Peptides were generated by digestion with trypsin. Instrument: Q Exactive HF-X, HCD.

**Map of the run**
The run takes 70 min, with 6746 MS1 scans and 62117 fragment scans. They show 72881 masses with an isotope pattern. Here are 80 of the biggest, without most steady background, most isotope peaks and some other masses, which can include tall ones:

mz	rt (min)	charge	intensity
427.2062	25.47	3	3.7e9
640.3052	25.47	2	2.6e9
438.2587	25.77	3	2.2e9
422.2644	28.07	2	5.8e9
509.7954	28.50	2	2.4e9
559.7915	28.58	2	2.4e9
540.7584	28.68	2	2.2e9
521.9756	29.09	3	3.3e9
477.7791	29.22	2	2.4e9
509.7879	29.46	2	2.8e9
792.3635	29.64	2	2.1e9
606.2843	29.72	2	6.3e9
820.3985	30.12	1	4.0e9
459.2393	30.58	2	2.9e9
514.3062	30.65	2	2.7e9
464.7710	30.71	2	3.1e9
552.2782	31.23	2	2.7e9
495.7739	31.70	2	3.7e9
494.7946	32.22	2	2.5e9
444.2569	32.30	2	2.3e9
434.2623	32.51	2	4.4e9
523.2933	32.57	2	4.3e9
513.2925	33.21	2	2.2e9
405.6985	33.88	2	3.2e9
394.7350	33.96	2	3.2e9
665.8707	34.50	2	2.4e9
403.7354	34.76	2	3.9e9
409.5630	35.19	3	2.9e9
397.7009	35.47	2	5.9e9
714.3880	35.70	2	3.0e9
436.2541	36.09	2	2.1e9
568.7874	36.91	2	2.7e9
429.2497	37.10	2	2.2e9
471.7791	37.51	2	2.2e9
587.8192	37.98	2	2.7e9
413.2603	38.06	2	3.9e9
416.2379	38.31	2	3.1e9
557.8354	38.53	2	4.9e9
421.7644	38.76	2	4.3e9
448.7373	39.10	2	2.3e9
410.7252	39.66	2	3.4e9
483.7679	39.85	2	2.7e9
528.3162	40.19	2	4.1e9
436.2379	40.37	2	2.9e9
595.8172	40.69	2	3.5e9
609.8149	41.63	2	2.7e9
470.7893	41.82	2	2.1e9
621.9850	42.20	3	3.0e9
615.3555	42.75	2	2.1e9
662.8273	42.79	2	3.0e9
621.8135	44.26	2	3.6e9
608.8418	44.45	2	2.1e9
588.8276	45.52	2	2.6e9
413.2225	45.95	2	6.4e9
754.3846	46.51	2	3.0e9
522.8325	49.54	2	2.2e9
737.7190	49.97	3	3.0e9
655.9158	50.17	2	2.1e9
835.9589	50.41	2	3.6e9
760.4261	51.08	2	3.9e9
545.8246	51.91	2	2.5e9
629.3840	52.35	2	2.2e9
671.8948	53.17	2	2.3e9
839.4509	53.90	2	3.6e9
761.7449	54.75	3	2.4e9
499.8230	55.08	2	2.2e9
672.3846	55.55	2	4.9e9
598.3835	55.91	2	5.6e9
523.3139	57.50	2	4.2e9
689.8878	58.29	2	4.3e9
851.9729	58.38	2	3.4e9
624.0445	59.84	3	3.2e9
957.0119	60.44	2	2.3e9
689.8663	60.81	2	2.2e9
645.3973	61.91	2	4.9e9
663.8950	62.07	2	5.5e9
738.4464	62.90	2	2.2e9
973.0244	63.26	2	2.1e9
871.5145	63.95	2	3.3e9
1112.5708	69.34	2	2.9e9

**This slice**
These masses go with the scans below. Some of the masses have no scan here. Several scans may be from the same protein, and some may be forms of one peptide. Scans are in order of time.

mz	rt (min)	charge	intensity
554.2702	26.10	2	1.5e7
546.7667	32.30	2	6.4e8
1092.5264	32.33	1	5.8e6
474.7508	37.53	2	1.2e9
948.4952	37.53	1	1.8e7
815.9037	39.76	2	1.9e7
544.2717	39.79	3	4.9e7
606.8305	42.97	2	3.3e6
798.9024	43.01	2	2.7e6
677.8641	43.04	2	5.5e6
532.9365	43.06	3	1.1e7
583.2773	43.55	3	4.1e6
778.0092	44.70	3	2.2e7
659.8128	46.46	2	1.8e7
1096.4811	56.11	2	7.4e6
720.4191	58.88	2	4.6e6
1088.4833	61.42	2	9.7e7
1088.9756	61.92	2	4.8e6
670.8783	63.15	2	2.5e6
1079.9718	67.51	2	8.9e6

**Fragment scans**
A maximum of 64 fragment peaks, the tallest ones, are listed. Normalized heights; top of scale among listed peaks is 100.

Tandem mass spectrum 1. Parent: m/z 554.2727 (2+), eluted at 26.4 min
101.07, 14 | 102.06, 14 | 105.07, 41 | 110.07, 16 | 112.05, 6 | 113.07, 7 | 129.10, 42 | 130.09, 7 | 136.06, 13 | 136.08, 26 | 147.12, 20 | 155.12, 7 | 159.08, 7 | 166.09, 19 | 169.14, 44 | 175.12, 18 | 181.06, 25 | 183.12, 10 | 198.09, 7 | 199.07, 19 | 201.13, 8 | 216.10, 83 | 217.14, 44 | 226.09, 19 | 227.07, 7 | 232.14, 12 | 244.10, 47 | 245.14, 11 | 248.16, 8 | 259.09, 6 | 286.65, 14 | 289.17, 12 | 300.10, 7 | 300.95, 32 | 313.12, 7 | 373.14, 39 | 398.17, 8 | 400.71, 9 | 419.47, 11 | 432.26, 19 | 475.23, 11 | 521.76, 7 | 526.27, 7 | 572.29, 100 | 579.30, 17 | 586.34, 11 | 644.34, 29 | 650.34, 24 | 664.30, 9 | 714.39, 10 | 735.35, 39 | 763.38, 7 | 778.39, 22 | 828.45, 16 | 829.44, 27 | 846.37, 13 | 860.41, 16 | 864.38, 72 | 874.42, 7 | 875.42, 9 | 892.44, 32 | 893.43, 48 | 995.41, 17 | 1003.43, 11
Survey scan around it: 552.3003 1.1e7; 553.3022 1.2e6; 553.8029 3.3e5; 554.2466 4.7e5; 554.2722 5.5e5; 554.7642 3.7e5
Best candidate: SQNGAAM[Oxidation]SIGR (very strong, 99%)
Source protein: Formate acetyltransferase (pflB, A0A2R8A076)
Fragment matches:
216.10: b2
892.44: y9
650.34: y6
778.39: y8
432.26: y4
199.07: b2-NH3
175.12: y1
579.30: y5
828.45: y9-CH4SO
101.07: Imm-Q
232.14: y2
586.34: y6-CH4SO
714.39: y8-CH4SO
875.42: y9-NH3
313.12: b3-NH3
198.09: b2-H2O
874.42: y9-H2O

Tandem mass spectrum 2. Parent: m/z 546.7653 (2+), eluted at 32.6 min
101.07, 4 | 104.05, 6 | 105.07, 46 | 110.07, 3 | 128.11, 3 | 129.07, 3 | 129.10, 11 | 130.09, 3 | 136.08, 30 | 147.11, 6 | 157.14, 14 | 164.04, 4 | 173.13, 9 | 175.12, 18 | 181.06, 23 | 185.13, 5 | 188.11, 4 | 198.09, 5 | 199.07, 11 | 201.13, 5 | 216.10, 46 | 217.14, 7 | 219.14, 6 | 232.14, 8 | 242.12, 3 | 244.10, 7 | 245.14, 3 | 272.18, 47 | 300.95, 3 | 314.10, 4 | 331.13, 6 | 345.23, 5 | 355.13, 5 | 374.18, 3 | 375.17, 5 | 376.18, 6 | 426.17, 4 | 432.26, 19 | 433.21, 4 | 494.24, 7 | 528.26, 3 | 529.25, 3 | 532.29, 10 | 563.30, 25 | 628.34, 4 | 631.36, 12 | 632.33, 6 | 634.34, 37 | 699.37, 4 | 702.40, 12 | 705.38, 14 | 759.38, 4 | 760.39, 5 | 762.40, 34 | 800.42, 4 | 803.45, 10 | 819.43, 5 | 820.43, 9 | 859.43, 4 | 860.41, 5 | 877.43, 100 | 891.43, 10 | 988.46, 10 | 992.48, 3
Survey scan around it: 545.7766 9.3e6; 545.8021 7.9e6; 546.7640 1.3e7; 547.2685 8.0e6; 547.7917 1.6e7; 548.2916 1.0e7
Compared with scan 1, the neutral mass is about 15.01 Da lighter. The peaks in common include scan 1's b2, y1, y2 and y4. Moved by the same mass: scan 1's y9 to 877.43.
Best candidate: SQN[Deamidated]GAAMSIGR (very strong, 99%)
Source protein: Formate acetyltransferase (pflB, A0A2R8A076)
Fragment matches:
877.43: y9
216.10: b2
634.34: y6
762.40: y8
563.30: y5
432.26: y4
175.12: y1
705.38: y7
199.07: b2-NH3
988.46: y10-NH3
173.13: SI-CO internal
232.14: y2
494.24: y10-H2O²⁺
244.10: QN[Deamidated] internal
331.13: b3
104.05: Imm-M
201.13: SI internal
345.23: y3
860.41: y9-NH3
198.09: b2-H2O
314.10: b3-NH3
188.11: a2
101.07: Imm-Q
859.43: y9-H2O
129.07: GA internal

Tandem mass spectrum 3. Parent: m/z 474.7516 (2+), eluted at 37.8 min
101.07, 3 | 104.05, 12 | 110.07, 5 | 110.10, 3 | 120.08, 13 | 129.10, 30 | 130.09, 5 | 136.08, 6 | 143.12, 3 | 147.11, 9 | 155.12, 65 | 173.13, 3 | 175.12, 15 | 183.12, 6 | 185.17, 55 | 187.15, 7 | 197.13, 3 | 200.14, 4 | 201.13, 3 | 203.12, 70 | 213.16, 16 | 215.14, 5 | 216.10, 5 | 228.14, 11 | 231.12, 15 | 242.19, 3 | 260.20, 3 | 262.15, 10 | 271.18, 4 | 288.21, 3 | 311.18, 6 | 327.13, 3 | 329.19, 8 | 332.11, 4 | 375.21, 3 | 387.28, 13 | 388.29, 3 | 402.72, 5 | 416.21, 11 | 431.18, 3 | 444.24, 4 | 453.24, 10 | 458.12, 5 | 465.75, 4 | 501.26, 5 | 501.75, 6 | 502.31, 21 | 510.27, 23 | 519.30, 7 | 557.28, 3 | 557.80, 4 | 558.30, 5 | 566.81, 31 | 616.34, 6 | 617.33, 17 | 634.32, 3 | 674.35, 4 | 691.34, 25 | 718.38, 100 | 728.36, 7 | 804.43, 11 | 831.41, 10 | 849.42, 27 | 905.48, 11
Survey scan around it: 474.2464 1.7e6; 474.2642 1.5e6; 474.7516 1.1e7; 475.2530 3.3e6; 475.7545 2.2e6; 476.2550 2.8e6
Best candidate: VMTDDVIR (very strong, 99%)
Source protein: Formate acetyltransferase (pflB, A0A2R8A076)
Fragment matches:
718.38: y6
203.12: a2
849.42: y7
502.31: y4
617.33: y5
175.12: y1
231.12: b2
387.28: y3
104.05: Imm-M
416.21: y7-H2O²⁺
831.41: y7-H2O
465.75: p-H2O²⁺
332.11: TDD internal
271.18: y2-NH3
288.21: y2
431.18: TDDV internal

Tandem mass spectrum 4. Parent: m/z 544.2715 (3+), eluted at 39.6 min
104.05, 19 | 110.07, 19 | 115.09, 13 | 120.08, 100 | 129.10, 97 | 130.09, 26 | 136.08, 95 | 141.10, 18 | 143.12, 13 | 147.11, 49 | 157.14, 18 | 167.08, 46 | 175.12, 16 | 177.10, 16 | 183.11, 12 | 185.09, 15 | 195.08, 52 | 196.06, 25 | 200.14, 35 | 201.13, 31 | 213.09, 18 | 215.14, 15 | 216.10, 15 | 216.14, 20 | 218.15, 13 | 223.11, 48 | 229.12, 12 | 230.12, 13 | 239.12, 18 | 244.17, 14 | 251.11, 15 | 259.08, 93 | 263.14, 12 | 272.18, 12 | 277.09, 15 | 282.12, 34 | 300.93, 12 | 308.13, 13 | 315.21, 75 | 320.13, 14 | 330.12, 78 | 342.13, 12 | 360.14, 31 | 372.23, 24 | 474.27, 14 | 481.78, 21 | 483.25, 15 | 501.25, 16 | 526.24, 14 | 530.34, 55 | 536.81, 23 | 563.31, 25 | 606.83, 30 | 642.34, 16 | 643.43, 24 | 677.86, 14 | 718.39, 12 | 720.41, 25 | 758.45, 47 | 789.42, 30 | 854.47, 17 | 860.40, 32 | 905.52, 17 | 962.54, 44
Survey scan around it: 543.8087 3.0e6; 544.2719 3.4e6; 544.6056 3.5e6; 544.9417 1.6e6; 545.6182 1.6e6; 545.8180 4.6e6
Best candidate: EM[Oxidation]AASYGFDISKPAK (very strong, 99%)
Source protein: Formate acetyltransferase (pflB, A0A2R8A076)
Fragment matches:
120.08: Imm-F
129.10: y1-H2O
136.08: Imm-Y
259.08: b2-H2O
330.12: b3-H2O
315.21: y3
530.34: y5
147.11: y1
223.11: SY-CO internal
758.45: y7
962.54: y9
200.14: y2-H2O
201.13: y2-NH3
606.83: y11²⁺
130.09: y1-NH3
563.31: y10²⁺
481.78: y9²⁺
216.14: SK internal
104.05: Imm-M
213.09: b2-CH4SO
905.52: y8
642.34: y12²⁺
251.11: SY internal
277.09: b2
677.86: y13²⁺
320.13: a3
218.15: y2
308.13: SYG internal
230.12: AAS internal
229.12: DI internal

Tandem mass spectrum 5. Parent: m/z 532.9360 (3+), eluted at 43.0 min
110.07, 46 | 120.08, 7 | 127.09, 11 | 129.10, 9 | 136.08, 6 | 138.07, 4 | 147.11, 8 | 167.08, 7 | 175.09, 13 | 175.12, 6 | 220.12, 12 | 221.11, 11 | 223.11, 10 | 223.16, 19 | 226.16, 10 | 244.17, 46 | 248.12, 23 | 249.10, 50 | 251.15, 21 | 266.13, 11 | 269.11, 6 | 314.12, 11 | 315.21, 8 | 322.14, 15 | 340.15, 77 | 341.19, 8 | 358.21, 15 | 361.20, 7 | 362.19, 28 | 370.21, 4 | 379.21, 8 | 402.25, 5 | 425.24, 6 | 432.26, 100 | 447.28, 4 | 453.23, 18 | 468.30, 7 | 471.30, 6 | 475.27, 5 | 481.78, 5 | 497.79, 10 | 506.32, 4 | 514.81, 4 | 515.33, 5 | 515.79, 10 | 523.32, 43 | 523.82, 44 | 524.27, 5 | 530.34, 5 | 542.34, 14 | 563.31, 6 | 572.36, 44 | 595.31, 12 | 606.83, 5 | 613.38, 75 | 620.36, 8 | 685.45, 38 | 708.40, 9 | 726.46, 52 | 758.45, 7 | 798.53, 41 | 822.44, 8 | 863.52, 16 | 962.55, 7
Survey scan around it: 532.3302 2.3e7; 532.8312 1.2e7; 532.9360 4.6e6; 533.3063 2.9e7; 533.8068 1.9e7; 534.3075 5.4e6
Best candidate: [Glu->pyro-Glu]-EMAASYGFDISKPAK (very weak, 35%) or other (moderate, 65%)
Source protein: Formate acetyltransferase (pflB, A0A2R8A076), if the peptide is right
Fragment matches:
314.12: b3
129.10: y1-H2O
315.21: y3
147.11: y1
758.45: y7
120.08: Imm-F
962.55: y9
136.08: Imm-Y
563.31: y10²⁺
481.78: y9²⁺
530.34: y5
606.83: y11²⁺

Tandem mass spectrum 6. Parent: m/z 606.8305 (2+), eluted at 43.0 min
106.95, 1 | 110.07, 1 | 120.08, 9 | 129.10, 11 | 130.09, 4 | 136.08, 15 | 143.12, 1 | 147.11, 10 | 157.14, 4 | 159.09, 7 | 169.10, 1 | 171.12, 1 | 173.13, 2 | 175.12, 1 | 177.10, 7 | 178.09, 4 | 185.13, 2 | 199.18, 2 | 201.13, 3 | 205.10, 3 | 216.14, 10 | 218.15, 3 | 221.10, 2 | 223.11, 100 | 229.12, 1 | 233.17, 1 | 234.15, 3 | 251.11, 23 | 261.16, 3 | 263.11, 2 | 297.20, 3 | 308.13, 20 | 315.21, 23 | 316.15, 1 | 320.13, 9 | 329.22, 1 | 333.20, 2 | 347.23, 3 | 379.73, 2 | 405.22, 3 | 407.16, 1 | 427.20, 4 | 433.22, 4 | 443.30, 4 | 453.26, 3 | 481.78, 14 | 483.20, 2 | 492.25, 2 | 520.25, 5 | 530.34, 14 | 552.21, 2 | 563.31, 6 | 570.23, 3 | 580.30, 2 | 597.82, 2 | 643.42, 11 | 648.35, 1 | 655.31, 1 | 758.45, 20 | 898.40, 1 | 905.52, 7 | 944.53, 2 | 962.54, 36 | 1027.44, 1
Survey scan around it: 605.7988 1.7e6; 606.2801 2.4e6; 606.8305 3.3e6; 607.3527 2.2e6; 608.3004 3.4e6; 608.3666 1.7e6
Relative to scan 4, the neutral mass is about 418.15 Da lighter. Shared peaks include scan 4's y2, y3, y5, y7, y8, y9, y9²⁺ and y10²⁺.
Best candidate: SYGFDISKPAK (strong, 90%)
Source protein: Formate acetyltransferase (pflB, A0A2R8A076)
Fragment matches:
223.11: a2
962.54: y9
251.11: b2
315.21: y3
308.13: b3
758.45: y7
136.08: Imm-Y
481.78: y9²⁺
530.34: y5
129.10: y1-H2O
643.42: y6
216.14: SK internal
147.11: y1
120.08: Imm-F
320.13: GFD internal
905.52: y8
177.10: GF-CO internal
563.31: y10²⁺
130.09: y1-NH3
443.30: y4
433.22: GFDI internal
205.10: GF internal
453.26: y8²⁺
201.13: y2-NH3
218.15: y2
570.23: b5
297.20: y3-H2O
379.73: y7²⁺
944.53: y9-H2O
263.11: FD internal
552.21: b5-H2O
597.82: p-H2O²⁺
483.20: YGFD internal
221.10: YG internal
329.22: ISK internal
316.15: DIS internal
169.10: PA internal
229.12: DI internal

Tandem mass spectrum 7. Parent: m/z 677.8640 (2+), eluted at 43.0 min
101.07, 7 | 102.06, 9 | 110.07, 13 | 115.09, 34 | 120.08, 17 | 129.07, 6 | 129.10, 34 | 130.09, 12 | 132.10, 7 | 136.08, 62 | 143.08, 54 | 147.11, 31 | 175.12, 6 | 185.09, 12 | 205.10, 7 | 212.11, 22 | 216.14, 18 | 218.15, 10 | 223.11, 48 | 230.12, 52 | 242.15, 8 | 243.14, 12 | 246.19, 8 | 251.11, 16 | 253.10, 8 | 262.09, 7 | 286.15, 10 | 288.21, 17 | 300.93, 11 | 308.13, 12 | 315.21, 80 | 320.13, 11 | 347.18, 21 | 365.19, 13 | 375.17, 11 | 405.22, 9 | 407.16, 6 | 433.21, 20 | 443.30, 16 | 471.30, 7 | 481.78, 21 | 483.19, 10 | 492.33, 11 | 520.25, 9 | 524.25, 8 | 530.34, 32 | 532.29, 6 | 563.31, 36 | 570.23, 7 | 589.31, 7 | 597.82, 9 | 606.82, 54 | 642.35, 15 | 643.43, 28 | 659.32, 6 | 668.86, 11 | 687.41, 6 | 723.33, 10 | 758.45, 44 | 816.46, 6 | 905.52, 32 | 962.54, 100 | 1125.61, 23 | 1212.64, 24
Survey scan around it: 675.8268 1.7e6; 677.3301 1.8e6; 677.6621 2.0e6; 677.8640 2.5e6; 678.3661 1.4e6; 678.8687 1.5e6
Against scan 6, the neutral mass is about 142.07 Da heavier. The peaks in common include scan 6's y4, y5, y6, y7, y8, y9, y9²⁺ and y10²⁺.
Best candidate: AASYGFDISKPAK (very strong, 99%)
Source protein: Formate acetyltransferase (pflB, A0A2R8A076)
Fragment matches:
962.54: y9
315.21: y3
136.08: Imm-Y
143.08: b2
606.82: y11²⁺
230.12: b3
223.11: SY-CO internal
758.45: y7
563.31: y10²⁺
129.10: y1-H2O
115.09: a2
530.34: y5
905.52: y8
147.11: y1
643.43: y6
1212.64: y11
1125.61: y10
212.11: b3-H2O
481.78: y9²⁺
433.21: GFDI internal
216.14: SK internal
120.08: Imm-F
251.11: SY internal
443.30: y4
642.35: y12²⁺
308.13: SYG internal
130.09: y1-NH3
375.17: b4-H2O
320.13: GFD internal
668.86: p-H2O²⁺
218.15: y2
483.19: YGFD internal
597.82: y11-H2O²⁺
205.10: GF internal

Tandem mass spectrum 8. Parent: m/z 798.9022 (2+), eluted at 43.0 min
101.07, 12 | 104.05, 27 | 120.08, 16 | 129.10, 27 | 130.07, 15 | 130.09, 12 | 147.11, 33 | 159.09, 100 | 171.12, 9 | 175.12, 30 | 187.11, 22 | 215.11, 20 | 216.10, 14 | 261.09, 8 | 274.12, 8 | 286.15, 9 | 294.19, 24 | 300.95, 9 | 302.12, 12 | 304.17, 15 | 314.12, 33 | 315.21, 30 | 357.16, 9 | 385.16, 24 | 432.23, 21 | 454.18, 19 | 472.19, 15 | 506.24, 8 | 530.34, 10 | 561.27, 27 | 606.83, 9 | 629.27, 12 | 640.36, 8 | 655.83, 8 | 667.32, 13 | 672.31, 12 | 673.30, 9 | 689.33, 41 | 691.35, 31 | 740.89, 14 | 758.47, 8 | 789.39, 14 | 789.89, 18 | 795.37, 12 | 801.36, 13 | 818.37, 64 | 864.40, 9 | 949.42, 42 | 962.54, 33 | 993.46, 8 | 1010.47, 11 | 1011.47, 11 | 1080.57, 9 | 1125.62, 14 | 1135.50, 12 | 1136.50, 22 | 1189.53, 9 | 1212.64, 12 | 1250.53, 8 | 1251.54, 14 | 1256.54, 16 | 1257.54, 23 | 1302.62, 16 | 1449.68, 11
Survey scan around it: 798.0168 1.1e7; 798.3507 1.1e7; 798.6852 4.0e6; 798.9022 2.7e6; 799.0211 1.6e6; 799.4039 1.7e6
Compared with scan 4, this peptide measures about 34.00 Da lighter. Shared peaks include scan 4's y1, y3, y5, y9 and y11²⁺.
Best candidate: [Glu->pyro-Glu]-EMAASYGFDISKPAK (weak, 60%) or other (weak, 40%)
Source protein: Formate acetyltransferase (pflB, A0A2R8A076), if the peptide is right
Fragment matches:
314.12: b3
962.54: y9
147.11: y1
315.21: y3
129.10: y1-H2O
104.05: Imm-M
385.16: b4
454.18: b5-H2O
789.89: p-H2O²⁺
120.08: Imm-F
472.19: b5
1212.64: y11
130.09: y1-NH3
530.34: y5
357.16: a4
606.83: y11²⁺

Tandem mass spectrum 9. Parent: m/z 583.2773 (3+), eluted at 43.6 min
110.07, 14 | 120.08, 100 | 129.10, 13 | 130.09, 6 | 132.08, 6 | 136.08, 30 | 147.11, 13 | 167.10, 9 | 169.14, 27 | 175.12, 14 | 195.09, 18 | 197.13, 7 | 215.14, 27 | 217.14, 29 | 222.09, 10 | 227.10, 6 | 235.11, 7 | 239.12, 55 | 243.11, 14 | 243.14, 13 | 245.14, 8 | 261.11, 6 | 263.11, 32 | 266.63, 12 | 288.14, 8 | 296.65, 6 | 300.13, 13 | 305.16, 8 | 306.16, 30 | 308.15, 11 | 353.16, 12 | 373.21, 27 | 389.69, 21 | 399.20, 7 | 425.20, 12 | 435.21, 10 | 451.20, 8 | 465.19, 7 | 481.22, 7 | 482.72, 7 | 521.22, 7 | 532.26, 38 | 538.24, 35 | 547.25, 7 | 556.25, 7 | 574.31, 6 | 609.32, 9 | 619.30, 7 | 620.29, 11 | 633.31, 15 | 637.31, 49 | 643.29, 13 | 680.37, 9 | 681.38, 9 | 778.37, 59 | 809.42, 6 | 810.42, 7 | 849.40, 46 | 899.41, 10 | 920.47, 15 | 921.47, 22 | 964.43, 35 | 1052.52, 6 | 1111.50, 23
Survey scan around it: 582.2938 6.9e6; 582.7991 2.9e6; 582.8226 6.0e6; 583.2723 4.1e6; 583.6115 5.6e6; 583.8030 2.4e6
Best candidate: THNQGVFDAYT[Dehydrated]PEMR (moderate, 70%) or other (very weak, 30%)
Source protein: Formate acetyltransferase (pflB, A0A2R8A076), if the peptide is right
Fragment matches:
120.08: Imm-F
778.37: y6
239.12: b2
637.31: b6
849.40: y7
532.26: y4
964.43: y8
538.24: b5
263.11: FD internal
136.08: Imm-Y
306.16: y2
1111.50: y9
389.69: y6²⁺
243.11: NQ internal
110.07: Imm-H
175.12: y1
300.13: NQG internal
425.20: y7²⁺
353.16: b3
266.63: y4²⁺
620.29: b6-NH3
308.15: y5²⁺
899.41: b8
435.21: y3
609.32: a6
482.72: y8²⁺
481.22: b4
521.22: b5-NH3
556.25: y9²⁺
619.30: b6-H2O
235.11: AY internal
399.20: NQGV internal
547.25: y9-H2O²⁺
227.10: PE internal
261.11: b5-NH3²⁺

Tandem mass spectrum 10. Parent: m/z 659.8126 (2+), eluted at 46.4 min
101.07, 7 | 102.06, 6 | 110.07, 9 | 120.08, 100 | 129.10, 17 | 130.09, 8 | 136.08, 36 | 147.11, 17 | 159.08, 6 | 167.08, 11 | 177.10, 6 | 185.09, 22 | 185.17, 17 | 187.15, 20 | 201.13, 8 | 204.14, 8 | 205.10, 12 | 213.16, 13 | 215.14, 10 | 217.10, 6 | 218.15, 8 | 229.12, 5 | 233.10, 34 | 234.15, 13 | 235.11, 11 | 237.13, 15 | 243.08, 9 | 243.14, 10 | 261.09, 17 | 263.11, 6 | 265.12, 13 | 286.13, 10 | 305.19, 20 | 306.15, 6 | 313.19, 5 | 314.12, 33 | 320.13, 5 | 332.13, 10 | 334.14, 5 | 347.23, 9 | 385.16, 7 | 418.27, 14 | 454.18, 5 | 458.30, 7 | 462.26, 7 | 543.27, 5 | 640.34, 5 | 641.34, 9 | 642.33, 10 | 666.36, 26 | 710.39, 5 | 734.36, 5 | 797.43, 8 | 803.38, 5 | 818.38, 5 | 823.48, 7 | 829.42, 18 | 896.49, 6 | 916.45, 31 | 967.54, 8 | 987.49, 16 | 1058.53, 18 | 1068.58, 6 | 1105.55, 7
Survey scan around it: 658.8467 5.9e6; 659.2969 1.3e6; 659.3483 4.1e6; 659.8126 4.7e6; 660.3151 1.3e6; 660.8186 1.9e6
Best candidate: EMAASYGFDISK (very strong, 99%)
Source protein: Formate acetyltransferase (pflB, A0A2R8A076)
Fragment matches:
120.08: Imm-F
136.08: Imm-Y
233.10: a2
314.12: b3-H2O
916.45: y8
666.36: y6
829.42: y7
1058.53: y10
129.10: y1-H2O
147.11: y1
261.09: b2
987.49: y9
234.15: y2
205.10: GF internal
235.11: FD-CO internal
332.13: b3
347.23: y3
243.08: b2-H2O
201.13: IS internal
130.09: y1-NH3
385.16: b4-H2O
462.26: y4
102.06: a1
263.11: FD internal
177.10: GF-CO internal
159.08: AS internal
320.13: GFD internal
229.12: DI internal

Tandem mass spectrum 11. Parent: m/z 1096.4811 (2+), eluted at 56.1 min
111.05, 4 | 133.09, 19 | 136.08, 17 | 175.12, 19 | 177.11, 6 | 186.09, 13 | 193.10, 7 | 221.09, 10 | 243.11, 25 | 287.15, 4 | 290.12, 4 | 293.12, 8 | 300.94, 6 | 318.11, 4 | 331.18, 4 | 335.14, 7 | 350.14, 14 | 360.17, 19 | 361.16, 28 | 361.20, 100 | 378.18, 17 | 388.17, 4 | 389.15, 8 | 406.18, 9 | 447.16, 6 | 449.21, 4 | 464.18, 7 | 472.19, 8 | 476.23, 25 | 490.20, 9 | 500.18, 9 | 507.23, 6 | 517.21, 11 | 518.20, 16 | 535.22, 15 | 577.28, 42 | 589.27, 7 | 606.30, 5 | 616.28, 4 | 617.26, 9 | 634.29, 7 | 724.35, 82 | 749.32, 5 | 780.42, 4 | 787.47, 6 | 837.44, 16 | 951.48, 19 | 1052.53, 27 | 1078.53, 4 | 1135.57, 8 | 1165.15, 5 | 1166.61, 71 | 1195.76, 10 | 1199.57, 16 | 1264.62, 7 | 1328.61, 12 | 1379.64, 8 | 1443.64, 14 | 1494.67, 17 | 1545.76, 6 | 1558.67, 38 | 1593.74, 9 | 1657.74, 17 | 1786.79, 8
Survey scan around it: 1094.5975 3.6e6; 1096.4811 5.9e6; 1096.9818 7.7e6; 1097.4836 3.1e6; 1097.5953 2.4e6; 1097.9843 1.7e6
Best candidate: ANGYEVDDEM[Oxidation]TNIFTDWR (very strong, 99%)
Source protein: Formate acetyltransferase (pflB, A0A2R8A076)
Fragment matches:
361.20: y2
724.35: y5
577.28: y4
1558.67: y12
1052.53: y8
476.23: y3
243.11: b3
175.12: y1
951.48: y7
378.18: a4
1494.67: y12-CH4SO
1657.74: y13
136.08: Imm-Y
837.44: y6
518.20: b5-NH3
1199.57: y9
535.22: b5
1443.64: y11
350.14: GYE internal
186.09: b2
1328.61: y10
517.21: b5-H2O
221.09: GY internal
406.18: b4
617.26: b6-NH3
1593.74: y13-CH4SO
293.12: YE internal
1135.57: y9-CH4SO
389.15: b4-NH3
1379.64: y11-CH4SO
1786.79: y14
193.10: GY-CO internal
464.18: NGYE internal
335.14: NGY internal
634.29: b6
1264.62: y10-CH4SO
507.23: a5
606.30: a6
749.32: b7
616.28: b6-H2O
449.21: GYEV internal
388.17: b4-H2O

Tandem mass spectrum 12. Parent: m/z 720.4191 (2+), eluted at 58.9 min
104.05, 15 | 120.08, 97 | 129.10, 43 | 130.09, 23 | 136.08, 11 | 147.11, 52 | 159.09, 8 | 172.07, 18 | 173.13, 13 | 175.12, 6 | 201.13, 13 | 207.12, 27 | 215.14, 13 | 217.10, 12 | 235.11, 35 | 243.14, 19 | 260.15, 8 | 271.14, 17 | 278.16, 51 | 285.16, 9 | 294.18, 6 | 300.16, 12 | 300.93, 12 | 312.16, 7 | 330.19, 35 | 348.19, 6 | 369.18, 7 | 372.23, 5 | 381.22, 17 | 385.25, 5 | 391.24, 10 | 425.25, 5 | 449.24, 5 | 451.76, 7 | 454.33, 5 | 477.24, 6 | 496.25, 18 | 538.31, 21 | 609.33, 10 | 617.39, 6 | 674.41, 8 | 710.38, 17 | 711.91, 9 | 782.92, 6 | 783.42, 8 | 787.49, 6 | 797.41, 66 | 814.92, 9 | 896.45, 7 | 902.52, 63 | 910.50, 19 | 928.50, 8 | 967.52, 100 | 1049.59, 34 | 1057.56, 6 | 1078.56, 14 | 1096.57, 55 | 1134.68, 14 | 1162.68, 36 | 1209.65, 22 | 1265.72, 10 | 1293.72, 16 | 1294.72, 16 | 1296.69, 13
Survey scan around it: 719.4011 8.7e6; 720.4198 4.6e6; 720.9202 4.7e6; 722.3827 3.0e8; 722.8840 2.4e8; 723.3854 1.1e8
Best candidate: RIALYGIDFLMK (very strong, 99%)
Source protein: Formate acetyltransferase (pflB, A0A2R8A076)
Fragment matches:
120.08: Imm-F
902.52: b8
147.11: y1
278.16: y2
129.10: y1-H2O
1162.68: b10
1049.59: b9
130.09: y1-NH3
538.31: y4
1294.72: b11 M+1
1293.72: b11
104.05: Imm-M
1134.68: a10
136.08: Imm-Y
391.24: y3
1265.72: y11-H2O
711.91: p-NH3²⁺
260.15: y2-H2O
674.41: b6
451.76: b8²⁺
787.49: b7
348.19: ALY internal

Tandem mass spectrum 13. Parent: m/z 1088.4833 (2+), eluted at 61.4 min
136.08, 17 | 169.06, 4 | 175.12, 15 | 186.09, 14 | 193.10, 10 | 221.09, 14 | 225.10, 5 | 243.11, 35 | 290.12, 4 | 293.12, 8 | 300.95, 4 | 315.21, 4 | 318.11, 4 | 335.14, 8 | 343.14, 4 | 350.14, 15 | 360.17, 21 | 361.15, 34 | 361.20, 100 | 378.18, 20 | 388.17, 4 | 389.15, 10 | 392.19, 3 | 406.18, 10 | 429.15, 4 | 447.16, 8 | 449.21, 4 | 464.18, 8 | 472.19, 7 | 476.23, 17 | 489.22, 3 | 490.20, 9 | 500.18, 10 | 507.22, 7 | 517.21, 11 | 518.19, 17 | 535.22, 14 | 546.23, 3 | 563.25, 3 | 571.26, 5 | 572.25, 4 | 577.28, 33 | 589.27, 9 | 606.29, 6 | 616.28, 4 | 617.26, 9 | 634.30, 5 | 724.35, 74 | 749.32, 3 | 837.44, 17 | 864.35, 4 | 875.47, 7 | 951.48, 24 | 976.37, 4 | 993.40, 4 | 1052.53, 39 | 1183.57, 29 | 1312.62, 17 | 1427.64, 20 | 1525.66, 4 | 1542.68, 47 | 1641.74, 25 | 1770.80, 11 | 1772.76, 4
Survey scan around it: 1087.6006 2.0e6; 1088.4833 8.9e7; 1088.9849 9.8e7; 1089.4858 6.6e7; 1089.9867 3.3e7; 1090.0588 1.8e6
Against scan 11, this peptide measures about 16.00 Da lighter. Shared peaks include that scan's y1, y2, y3, y4, y5, y6, y7 and y8. Moved by the same mass: scan 11's y9 to 1183.57, y10 to 1312.62, y11 to 1427.64, y12 to 1542.68, y13 to 1641.74.
Best candidate: ANGYEVDDEMTNIFTDWR (very strong, 99%)
Source protein: Formate acetyltransferase (pflB, A0A2R8A076)
Fragment matches:
361.20: y2
724.35: y5
1542.68: y12
1052.53: y8
243.11: b3
577.28: y4
1183.57: y9
1641.74: y13
951.48: y7
378.18: a4
1427.64: y11
837.44: y6
476.23: y3
1312.62: y10
518.19: b5-NH3
136.08: Imm-Y
350.14: GYE internal
175.12: y1
221.09: GY internal
186.09: b2
535.22: b5
517.21: b5-H2O
1770.80: y14
193.10: GY-CO internal
389.15: b4-NH3
406.18: b4
617.26: b6-NH3
335.14: NGY internal
293.12: YE internal
464.18: NGYE internal
507.22: a5
606.29: a6
225.10: b3-H2O
634.30: b6
388.17: b4-H2O
169.06: b2-NH3
616.28: b6-H2O
449.21: GYEV internal
993.40: b9
864.35: b8
976.37: b9-NH3
392.19: YEV internal
749.32: b7

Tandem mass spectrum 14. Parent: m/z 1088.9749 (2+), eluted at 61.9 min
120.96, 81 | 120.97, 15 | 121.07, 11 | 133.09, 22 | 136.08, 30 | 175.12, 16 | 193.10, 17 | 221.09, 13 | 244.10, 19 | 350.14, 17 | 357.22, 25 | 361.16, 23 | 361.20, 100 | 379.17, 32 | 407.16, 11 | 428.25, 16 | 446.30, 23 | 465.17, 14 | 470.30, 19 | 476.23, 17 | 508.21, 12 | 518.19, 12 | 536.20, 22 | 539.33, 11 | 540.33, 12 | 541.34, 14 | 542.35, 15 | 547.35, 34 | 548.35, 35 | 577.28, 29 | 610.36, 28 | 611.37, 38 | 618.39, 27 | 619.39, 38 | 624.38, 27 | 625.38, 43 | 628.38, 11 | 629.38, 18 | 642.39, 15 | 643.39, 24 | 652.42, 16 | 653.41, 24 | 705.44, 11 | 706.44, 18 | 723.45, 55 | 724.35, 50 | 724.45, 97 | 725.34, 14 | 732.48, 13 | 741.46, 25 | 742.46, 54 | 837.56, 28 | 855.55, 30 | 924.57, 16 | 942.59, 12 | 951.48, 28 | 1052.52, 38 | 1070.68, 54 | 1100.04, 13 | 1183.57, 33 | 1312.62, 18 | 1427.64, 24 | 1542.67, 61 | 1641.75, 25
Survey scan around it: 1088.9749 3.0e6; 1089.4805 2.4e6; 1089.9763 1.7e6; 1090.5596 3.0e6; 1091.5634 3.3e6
Compared with scan 13, the neutral mass is about 0.98 Da heavier. Shared peaks include scan 13's y5, y7, y8, y9, y10, y11, y12 and y13. Moved by the same mass: scan 13's b3 to 244.10, b4 to 407.16, b5 to 536.20.
Best candidate: AN[Deamidated]GYEVDDEMTNIFTDWR (very strong, 98%)
Source protein: Formate acetyltransferase (pflB, A0A2R8A076)
Fragment matches:
361.20: y2
1542.67: y12
724.35: y5
1052.52: y8
1183.57: y9
379.17: a4
136.08: Imm-Y
577.28: y4
951.48: y7
1641.75: y13
1427.64: y11
536.20: b5
244.10: b3
1312.62: y10
350.14: GYE internal
476.23: y3
175.12: y1
465.17: N[Deamidated]GYE internal
518.19: b5-H2O
508.21: a5
407.16: b4

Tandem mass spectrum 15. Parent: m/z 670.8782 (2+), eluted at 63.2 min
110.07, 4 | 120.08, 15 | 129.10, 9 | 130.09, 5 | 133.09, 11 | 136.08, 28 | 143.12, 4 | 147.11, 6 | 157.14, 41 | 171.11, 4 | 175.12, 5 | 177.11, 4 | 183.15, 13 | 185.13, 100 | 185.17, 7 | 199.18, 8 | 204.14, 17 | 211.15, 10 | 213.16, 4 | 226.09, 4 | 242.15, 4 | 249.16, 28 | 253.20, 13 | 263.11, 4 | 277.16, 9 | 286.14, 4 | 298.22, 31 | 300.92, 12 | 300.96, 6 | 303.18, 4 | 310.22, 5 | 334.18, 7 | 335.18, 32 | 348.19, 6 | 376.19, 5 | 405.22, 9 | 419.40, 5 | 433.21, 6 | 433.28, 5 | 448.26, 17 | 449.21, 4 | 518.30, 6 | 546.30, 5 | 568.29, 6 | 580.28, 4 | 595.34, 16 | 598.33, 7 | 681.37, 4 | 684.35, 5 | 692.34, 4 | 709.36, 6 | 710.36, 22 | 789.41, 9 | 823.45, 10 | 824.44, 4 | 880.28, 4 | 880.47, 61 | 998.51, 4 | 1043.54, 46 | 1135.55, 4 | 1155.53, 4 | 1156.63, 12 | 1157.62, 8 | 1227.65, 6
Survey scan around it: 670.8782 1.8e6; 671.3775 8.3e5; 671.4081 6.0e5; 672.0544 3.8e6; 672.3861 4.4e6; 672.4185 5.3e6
Best candidate: IALYGIDFLM[Carbamidomethyl]K (moderate, 75%) or other (very weak, 25%)
Source protein: Formate acetyltransferase (pflB, A0A2R8A076), if the peptide is right
Fragment matches:
185.13: b2
880.47: y7
1043.54: y8
157.14: a2
335.18: y2
298.22: b3
249.16: LY-CO internal
136.08: Imm-Y
710.36: y5
448.26: y3
595.34: y4
120.08: Imm-F
1156.63: y9
823.45: y6
277.16: LY internal
129.10: y1-H2O
405.22: ALYG internal
334.18: LYG internal
518.30: b5
348.19: ALY internal
433.21: GIDF internal
1227.65: y10
147.11: y1
376.19: IDF internal
130.09: y1-NH3
143.12: GI-CO internal
449.21: YGID internal
171.11: GI internal
263.11: DF internal
286.14: GID internal

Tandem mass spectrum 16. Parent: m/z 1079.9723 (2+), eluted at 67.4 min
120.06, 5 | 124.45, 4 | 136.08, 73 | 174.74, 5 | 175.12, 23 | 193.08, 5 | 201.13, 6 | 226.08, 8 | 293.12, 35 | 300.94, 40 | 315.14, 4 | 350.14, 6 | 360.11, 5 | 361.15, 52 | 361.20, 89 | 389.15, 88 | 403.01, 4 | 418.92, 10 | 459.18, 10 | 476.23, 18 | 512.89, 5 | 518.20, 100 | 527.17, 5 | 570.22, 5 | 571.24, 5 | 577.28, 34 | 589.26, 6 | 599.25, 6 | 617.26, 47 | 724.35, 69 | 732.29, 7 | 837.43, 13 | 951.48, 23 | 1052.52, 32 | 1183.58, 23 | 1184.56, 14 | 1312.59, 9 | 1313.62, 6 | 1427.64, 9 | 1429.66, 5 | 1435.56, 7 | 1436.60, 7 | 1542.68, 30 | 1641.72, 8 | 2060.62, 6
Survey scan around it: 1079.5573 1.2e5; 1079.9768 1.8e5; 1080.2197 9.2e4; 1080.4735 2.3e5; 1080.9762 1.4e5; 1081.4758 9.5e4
Compared with scan 13, the neutral mass is about 17.02 Da lighter. The peaks in common include that scan's y4, y5, y6, y7, y8, y9, y11 and y12. Shifted by that mass: scan 13's b3 to 226.08, b4 to 389.15, b5 to 518.20, b6 to 617.26, b7 to 732.29.
Best candidate: AN[Ammonia-loss]GYEVDDEMTNIFTDWR (moderate, 70%) or other (very weak, 30%)
Source protein: Formate acetyltransferase (pflB, A0A2R8A076), if the peptide is right
Fragment matches:
518.20: b5
361.20: y2
389.15: b4
136.08: Imm-Y
724.35: y5
361.15: a4
617.26: b6
293.12: YE internal
577.28: y4
1052.52: y8
1542.68: y12
1183.58: y9
951.48: y7
175.12: y1
476.23: y3
837.43: y6
459.18: EVDD internal
1427.64: y11
226.08: b3
732.29: b7
350.14: GYE internal
599.25: b6-H2O
360.11: DDE internal

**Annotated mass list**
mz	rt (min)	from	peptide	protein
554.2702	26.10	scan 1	SQNGAAM[Oxidation]SIGR	pflB
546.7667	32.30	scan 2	SQN[Deamidated]GAAMSIGR	pflB
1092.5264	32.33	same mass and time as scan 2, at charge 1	SQN[Deamidated]GAAMSIGR	pflB
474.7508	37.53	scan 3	VMTDDVIR	pflB
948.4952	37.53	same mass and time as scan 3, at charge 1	VMTDDVIR	pflB
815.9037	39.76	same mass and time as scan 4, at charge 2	EM[Oxidation]AASYGFDISKPAK	pflB
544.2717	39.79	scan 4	EM[Oxidation]AASYGFDISKPAK	pflB
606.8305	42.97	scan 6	SYGFDISKPAK	pflB
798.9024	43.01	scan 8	[Glu->pyro-Glu]-EMAASYGFDISKPAK (uncertain)	pflB, if the peptide is right
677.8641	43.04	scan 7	AASYGFDISKPAK	pflB
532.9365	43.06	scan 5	[Glu->pyro-Glu]-EMAASYGFDISKPAK (only a guess)	pflB, if the peptide is right
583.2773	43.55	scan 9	THNQGVFDAYT[Dehydrated]PEMR (uncertain)	pflB, if the peptide is right
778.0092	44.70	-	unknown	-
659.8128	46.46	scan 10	EMAASYGFDISK	pflB
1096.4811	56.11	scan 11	ANGYEVDDEM[Oxidation]TNIFTDWR	pflB
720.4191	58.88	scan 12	RIALYGIDFLMK	pflB
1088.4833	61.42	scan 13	ANGYEVDDEMTNIFTDWR	pflB
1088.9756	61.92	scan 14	AN[Deamidated]GYEVDDEMTNIFTDWR	pflB
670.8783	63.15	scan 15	IALYGIDFLM[Carbamidomethyl]K (uncertain)	pflB, if the peptide is right
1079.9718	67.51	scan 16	AN[Ammonia-loss]GYEVDDEMTNIFTDWR (uncertain)	pflB, if the peptide is right

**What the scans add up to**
- Scans 1, 2, 3, 4, 6, 7, 10, 11, 12, 13 and 14: 8 peptides of Formate acetyltransferase (pflB, A0A2R8A076). These scans cover residues 117-134, 176-187, 200-207, 224-238 and 257-267 of its 748 residues. Scans 5, 8, 9, 15 and 16 may belong here too.